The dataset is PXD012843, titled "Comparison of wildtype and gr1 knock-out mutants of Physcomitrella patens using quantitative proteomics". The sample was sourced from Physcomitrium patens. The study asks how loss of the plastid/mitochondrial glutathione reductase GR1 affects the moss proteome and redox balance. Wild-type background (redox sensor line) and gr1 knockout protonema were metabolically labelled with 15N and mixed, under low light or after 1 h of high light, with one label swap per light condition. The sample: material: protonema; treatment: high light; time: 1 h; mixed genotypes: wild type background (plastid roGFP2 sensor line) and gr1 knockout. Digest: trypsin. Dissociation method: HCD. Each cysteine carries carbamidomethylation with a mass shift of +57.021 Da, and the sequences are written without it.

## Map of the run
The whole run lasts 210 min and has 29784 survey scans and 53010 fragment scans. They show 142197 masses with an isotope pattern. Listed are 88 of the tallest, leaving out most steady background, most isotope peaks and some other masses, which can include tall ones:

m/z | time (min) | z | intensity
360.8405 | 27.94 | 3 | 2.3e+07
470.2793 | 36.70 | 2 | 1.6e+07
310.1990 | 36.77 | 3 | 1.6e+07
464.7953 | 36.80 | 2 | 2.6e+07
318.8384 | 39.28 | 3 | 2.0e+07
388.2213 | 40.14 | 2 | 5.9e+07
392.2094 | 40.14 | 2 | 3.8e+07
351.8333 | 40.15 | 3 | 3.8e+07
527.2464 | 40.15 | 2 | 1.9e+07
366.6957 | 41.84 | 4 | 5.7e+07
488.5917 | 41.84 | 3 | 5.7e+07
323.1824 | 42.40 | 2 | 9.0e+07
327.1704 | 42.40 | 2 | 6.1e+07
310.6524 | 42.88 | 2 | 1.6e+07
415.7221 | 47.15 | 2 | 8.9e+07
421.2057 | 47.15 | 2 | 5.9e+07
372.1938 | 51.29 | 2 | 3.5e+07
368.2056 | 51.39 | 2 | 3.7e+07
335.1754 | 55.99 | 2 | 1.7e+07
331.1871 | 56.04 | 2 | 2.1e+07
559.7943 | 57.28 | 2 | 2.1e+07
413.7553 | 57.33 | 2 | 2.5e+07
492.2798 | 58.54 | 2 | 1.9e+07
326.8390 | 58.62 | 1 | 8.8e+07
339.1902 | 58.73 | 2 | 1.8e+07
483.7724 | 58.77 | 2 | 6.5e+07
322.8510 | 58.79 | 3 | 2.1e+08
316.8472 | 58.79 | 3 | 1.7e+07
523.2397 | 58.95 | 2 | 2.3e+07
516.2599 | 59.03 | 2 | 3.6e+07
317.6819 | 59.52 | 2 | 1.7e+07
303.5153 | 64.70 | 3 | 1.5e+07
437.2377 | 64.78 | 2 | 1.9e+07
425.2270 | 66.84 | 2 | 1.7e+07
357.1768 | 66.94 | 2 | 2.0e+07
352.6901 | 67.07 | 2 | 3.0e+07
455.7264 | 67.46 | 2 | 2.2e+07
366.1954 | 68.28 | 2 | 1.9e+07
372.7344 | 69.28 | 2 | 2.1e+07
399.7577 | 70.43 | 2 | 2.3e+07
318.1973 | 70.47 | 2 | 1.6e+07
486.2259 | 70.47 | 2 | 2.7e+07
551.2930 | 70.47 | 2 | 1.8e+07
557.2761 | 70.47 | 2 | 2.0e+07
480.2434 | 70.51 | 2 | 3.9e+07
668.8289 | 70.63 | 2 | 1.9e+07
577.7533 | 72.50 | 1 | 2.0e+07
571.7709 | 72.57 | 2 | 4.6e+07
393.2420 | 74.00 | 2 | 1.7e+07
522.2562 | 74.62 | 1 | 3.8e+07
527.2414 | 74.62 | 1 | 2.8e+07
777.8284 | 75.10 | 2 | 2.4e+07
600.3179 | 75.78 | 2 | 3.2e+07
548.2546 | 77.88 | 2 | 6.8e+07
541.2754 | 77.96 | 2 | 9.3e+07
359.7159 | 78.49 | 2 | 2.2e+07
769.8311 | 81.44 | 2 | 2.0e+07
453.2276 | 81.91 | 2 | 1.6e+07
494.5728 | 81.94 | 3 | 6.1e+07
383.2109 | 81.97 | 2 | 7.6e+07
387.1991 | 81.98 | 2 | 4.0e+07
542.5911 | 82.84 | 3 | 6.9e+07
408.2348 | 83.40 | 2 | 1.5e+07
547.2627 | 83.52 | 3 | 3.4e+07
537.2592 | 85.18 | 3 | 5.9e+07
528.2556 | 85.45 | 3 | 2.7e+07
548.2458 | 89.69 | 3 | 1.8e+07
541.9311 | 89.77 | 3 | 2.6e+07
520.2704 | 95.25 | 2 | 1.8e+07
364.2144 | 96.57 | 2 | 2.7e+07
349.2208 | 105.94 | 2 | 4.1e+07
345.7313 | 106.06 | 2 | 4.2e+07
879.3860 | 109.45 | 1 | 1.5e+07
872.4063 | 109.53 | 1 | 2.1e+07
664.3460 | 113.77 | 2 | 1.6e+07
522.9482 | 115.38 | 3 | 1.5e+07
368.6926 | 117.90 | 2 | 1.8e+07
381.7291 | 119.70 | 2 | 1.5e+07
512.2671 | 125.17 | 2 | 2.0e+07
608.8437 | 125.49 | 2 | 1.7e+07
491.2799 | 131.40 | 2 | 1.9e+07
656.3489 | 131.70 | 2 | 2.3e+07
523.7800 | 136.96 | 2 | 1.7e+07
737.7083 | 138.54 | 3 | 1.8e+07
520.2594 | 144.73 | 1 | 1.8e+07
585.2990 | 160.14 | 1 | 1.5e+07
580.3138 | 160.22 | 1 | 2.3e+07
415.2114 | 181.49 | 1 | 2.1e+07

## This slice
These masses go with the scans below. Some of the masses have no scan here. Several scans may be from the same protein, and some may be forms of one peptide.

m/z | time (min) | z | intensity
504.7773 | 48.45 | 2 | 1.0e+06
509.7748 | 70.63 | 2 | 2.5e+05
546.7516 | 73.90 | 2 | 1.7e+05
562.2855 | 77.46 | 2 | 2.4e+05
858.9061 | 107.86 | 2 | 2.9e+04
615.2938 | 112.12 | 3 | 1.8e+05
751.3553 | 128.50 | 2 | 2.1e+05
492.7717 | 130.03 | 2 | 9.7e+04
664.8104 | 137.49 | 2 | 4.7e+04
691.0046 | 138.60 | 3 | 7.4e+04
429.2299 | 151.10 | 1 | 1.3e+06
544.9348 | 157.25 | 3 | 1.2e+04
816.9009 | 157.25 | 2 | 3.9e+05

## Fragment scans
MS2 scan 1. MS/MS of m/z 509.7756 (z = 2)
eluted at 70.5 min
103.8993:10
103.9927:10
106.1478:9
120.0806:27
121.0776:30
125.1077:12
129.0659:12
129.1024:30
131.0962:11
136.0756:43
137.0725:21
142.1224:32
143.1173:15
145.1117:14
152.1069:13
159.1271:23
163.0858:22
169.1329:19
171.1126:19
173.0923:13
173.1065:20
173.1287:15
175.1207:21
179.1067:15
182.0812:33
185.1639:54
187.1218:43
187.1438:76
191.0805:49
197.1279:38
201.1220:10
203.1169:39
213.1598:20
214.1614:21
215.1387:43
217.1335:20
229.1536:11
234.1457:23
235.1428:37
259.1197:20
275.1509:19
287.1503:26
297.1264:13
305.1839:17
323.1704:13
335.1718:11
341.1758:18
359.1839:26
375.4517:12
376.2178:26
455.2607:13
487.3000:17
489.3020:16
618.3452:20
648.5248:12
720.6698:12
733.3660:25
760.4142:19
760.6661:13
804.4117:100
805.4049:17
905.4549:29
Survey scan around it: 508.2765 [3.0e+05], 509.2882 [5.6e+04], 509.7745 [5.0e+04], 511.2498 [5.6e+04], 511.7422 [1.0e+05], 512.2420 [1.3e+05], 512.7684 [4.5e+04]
Proposed peptide: LTADEIAASK [99%]
Protein: Cyclohexanone monooxygenase (LOC112295402, A0A2K1J202)
Fragment annotation: 129.1024 (y1-H2O); 187.1438 (a2); 197.1279 (b2-H2O); 215.1387 (b2); 234.1457 (y2); 305.1839 (y3); 376.2178 (y4); 489.3020 (y5); 618.3452 (y6); 733.3660 (y7); 804.4117 (y8); 905.4549 (y9)

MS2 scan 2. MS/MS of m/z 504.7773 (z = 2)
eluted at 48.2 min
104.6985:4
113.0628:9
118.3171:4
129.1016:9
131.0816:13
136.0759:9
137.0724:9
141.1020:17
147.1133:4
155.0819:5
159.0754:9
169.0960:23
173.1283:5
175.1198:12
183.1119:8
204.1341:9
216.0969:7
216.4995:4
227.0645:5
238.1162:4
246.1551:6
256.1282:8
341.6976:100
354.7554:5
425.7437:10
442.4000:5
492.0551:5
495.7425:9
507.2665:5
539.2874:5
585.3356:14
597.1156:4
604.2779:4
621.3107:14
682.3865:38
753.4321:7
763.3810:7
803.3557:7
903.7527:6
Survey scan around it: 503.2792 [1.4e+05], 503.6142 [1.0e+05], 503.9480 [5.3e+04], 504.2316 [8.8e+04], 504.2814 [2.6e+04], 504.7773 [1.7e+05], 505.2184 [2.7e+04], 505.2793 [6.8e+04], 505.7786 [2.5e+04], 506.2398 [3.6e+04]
Proposed peptide: SAPAPPGGAVGK [99%]
Protein: Pectinesterase (pme1, A9TIA5)
Fragment annotation: 129.1016 (y1-H2O); 131.0816 (a2); 141.1020 (int. AP-CO); 147.1133 (y1); 155.0819 (int. PG); 159.0754 (b2); 169.0960 (int. AP); 204.1341 (y2); 238.1162 (b3-H2O); 256.1282 (b3); 341.6976 (y8^2); 425.7437 (y10^2); 585.3356 (y7); 682.3865 (y8); 753.4321 (y9)

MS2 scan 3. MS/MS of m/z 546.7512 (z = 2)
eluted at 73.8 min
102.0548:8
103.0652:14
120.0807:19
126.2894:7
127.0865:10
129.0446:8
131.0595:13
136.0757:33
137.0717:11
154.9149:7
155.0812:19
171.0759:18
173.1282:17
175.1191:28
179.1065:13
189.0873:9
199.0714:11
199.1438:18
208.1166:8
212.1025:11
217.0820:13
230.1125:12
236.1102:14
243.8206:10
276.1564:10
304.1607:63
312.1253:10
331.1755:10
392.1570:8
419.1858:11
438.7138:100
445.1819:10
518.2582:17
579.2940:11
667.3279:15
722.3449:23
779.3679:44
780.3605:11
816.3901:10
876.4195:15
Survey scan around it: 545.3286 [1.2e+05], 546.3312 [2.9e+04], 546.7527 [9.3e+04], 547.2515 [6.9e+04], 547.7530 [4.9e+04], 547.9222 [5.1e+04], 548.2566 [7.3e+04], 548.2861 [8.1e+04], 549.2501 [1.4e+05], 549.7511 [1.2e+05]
Proposed peptide: ESPGGFVDER [99%]
Protein: Cyclohexanone monooxygenase (LOC112295402, A0A2K1J202)
Fragment annotation: 102.0548 (a1); 120.0807 (imm. F); 127.0865 (int. PG-CO); 155.0812 (int. PG); 175.1191 (y1); 189.0873 (a2); 199.0714 (b2-H2O); 212.1025 (int. PGG); 217.0820 (b2); 304.1607 (y2); 419.1858 (y3); 438.7138 (y8^2); 518.2582 (y4); 722.3449 (y6); 779.3679 (y7); 876.4195 (y8)

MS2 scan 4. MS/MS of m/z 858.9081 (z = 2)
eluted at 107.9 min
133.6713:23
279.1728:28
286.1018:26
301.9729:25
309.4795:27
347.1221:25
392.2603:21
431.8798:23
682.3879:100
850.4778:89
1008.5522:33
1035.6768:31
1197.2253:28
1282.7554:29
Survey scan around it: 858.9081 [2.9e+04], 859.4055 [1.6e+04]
Proposed peptide: DCTFANSAPAPPGGAVGK [60%]
Protein: Pectinesterase (pme1, A9TIA5), if the peptide is right
Fragment annotation: 682.3879 (y8); 850.4778 (y10); 1008.5522 (y12)

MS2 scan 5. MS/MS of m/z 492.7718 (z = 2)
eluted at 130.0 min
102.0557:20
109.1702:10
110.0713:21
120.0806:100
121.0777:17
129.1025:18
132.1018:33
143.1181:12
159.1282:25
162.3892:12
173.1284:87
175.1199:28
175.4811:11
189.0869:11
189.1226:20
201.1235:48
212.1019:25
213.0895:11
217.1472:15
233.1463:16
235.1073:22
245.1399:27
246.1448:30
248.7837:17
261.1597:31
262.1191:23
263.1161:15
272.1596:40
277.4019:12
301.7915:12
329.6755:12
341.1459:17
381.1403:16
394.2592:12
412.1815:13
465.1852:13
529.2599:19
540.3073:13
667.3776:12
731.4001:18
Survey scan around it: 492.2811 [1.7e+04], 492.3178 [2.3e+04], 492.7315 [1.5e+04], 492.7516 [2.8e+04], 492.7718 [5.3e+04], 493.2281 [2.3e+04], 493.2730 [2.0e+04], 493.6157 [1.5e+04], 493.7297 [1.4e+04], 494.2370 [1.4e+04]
Proposed peptide: TVAIAPNEGL [99%]
Protein: Ribosomal eL28/Mak16 domain-containing protein (LOC112294478, A0A2K1J3W5)
Fragment annotation: 102.0557 (imm. E); 132.1018 (y1); 173.1284 (a2); 189.1226 (y2); 201.1235 (b2); 272.1596 (b3); 341.1459 (int. PNE); 412.1815 (int. APNE); 529.2599 (y5); 667.3776 (b7)

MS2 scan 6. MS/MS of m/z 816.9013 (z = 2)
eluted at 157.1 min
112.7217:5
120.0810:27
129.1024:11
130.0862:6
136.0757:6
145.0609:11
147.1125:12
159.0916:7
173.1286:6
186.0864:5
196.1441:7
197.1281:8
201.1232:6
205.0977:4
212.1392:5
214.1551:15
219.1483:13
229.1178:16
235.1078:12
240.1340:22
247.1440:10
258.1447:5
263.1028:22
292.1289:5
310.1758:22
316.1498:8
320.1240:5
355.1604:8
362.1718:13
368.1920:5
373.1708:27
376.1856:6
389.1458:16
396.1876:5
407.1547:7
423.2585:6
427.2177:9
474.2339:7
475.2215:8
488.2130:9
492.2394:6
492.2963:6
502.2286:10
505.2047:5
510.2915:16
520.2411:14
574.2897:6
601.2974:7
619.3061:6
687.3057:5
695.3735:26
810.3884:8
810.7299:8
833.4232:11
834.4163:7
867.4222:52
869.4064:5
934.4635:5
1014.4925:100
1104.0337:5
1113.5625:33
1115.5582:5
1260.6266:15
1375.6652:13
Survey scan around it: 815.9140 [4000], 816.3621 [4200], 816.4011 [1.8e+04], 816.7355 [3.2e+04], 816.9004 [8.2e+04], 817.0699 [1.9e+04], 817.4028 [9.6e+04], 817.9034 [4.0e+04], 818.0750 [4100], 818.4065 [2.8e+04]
Proposed peptide: GSIDFVFGDGQSIYK [99%]
Protein: Pectinesterase (pme1, A9TIA5)
Fragment annotation: 120.0810 (imm. F); 129.1024 (y1-H2O); 130.0862 (y1-NH3); 136.0757 (imm. Y); 145.0609 (b2); 147.1125 (y1); 173.1286 (int. SI-CO); 186.0864 (int. GQ); 201.1232 (int. SI); 205.0977 (int. FG); 219.1483 (int. FV-CO); 229.1178 (int. ID); 235.1078 (int. DF-CO); 240.1340 (b3-H2O); 247.1440 (int. FV); 258.1447 (b3); 263.1028 (int. DF); 310.1758 (y2); 316.1498 (int. SID); 320.1240 (int. FGD); 355.1604 (b4-H2O); 362.1718 (int. DFV); 373.1708 (b4); 376.1856 (int. IDF); 423.2585 (y3); 502.2286 (b5-H2O); 510.2915 (y4); 520.2411 (b5); 601.2974 (b6-H2O); 619.3061 (b6); 695.3735 (y6); 810.3884 (y7); 867.4222 (y8); 1014.4925 (y9); 1113.5625 (y10); 1260.6266 (y11); 1375.6652 (y12)

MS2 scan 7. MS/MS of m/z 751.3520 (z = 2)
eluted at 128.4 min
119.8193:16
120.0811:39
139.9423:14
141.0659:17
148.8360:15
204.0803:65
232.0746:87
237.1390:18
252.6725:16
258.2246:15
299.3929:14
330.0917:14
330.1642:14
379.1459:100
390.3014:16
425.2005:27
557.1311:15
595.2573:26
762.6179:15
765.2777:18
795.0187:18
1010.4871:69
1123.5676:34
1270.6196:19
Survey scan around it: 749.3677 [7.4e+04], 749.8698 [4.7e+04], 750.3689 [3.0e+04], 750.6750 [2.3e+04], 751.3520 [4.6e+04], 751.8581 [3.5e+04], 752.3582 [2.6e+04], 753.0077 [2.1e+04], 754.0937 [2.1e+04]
Proposed peptide: CAFLGAQDTLYDK [90%]
Protein: Pectinesterase (pme1, A9TIA5)
Fragment annotation: 120.0811 (imm. F); 204.0803 (a2); 232.0746 (b2); 330.1642 (int. DTL); 379.1459 (b3); 425.2005 (y3); 1010.4871 (y9); 1123.5676 (y10); 1270.6196 (y11)

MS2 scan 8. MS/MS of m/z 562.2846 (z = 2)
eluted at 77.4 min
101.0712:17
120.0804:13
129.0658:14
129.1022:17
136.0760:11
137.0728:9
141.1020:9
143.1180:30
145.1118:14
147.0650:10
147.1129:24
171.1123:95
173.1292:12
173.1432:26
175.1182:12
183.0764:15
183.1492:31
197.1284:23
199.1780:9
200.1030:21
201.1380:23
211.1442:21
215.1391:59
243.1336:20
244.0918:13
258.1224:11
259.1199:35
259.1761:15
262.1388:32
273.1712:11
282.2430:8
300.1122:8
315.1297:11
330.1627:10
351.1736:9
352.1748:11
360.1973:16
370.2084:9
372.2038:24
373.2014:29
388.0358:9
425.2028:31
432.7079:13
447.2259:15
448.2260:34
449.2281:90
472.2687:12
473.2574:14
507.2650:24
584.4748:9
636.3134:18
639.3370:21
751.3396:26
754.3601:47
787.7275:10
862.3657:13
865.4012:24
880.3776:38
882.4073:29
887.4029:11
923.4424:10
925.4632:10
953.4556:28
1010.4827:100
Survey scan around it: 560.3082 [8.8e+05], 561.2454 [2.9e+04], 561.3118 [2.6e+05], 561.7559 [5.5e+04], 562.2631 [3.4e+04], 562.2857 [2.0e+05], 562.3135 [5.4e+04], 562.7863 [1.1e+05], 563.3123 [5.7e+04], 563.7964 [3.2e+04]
Proposed peptide: LGAQDTLYDK [99%]
Protein: Pectinesterase (pme1, A9TIA5)
Fragment annotation: 101.0712 (imm. Q); 129.1022 (y1-H2O); 136.0760 (imm. Y); 143.1180 (a2); 147.1129 (y1); 171.1123 (b2); 262.1388 (y2); 315.1297 (int. AQD); 330.1627 (int. DTL); 370.2084 (b4); 425.2028 (y3); 432.7079 (y7-H2O^2); 639.3370 (y5); 754.3601 (y6); 865.4012 (y7-NH3); 953.4556 (y8); 1010.4827 (y9)

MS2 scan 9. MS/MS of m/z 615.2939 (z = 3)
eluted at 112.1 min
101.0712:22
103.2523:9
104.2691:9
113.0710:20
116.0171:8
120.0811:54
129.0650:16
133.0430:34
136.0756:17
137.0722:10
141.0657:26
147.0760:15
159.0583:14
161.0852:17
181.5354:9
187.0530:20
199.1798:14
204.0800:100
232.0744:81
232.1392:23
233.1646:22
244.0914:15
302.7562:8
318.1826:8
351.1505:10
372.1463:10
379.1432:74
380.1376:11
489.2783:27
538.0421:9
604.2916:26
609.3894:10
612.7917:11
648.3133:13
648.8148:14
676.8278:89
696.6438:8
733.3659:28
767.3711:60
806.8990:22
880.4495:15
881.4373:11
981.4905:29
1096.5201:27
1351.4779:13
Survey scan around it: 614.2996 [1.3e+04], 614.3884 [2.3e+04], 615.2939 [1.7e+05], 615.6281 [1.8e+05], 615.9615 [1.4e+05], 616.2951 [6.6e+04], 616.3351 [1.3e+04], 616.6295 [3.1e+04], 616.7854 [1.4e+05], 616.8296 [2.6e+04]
Against scan 7, this peptide measures about 342.17 Da heavier. Shared peaks include that scan's b2 and b3. Shifted by that mass: that scan's y3 to 767.3711 (y6 here).
Proposed peptide: CAFLGAQDTLYDKEGR [99%]
Protein: Pectinesterase (pme1, A9TIA5)
Fragment annotation: 101.0712 (imm. Q); 120.0811 (imm. F); 129.0650 (int. GA); 133.0430 (a1); 136.0756 (imm. Y); 204.0800 (a2); 232.0744 (b2); 232.1392 (y2); 244.0914 (int. QD); 318.1826 (int. FLG); 351.1505 (a3); 379.1432 (b3); 489.2783 (y4); 612.7917 (y10^2); 648.3133 (y11^2); 648.8148 (y11^2 iso1); 676.8278 (y12^2); 733.3659 (y13^2); 767.3711 (y6); 806.8990 (y14^2); 880.4495 (y7); 981.4905 (y8); 1096.5201 (y9)

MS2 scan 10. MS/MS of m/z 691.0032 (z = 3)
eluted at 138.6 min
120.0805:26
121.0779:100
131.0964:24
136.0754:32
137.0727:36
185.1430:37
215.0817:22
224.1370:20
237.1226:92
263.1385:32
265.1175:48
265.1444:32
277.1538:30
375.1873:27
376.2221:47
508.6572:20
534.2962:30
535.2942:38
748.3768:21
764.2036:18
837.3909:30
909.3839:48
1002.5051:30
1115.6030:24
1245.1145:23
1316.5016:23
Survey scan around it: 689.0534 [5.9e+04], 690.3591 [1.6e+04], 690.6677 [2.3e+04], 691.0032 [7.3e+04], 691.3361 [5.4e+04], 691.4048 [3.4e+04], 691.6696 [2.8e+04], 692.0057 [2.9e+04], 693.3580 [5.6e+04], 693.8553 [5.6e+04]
Proposed peptide: none found

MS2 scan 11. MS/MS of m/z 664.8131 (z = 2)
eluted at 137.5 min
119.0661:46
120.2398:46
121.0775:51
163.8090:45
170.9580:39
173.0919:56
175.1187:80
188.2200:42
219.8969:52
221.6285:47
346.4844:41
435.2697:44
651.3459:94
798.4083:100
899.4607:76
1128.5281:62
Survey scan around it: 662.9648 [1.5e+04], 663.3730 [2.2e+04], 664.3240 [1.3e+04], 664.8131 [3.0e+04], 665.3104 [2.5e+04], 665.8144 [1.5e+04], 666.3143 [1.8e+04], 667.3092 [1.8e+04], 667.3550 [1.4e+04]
Proposed peptide: EANDTFSEFIR [99%]
Protein: Cyclohexanone monooxygenase (LOC112295402, A0A2K1J202)
Fragment annotation: 173.0919 (a2); 175.1187 (y1); 435.2697 (y3); 651.3459 (y5); 798.4083 (y6); 899.4607 (y7); 1128.5281 (y9)

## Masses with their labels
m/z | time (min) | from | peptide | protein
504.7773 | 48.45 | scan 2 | SAPAPPGGAVGK | pme1
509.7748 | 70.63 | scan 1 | LTADEIAASK | Cyclohexanone monooxygenase (A0A2K1J202)
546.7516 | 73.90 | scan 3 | ESPGGFVDER | Cyclohexanone monooxygenase (A0A2K1J202)
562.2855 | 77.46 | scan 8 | LGAQDTLYDK | pme1
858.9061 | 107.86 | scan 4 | DCTFANSAPAPPGGAVGK (uncertain) | pme1, if the peptide is right
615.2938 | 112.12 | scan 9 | CAFLGAQDTLYDKEGR | pme1
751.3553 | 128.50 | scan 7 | CAFLGAQDTLYDK | pme1
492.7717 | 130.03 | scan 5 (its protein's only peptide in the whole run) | TVAIAPNEGL | Ribosomal eL28/Mak16 domain-containing protein (A0A2K1J3W5) (rests on one peptide)
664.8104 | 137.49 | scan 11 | EANDTFSEFIR | Cyclohexanone monooxygenase (A0A2K1J202)
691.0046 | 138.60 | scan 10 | unknown | -
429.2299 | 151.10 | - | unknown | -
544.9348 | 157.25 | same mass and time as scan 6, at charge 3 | GSIDFVFGDGQSIYK | pme1
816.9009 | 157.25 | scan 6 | GSIDFVFGDGQSIYK | pme1

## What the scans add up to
- Scans 1, 3 and 11: 3 peptides of Cyclohexanone monooxygenase (LOC112295402, A0A2K1J202). These scans cover residues 221-230, 242-251 and 293-303 of its 540 residues.
- Scans 2, 6, 7, 8 and 9: 5 peptides of Pectinesterase (pme1, A9TIA5). These scans cover residues 176-187, 204-219 and 229-243 of its 371 residues. Scan 4 may belong here too.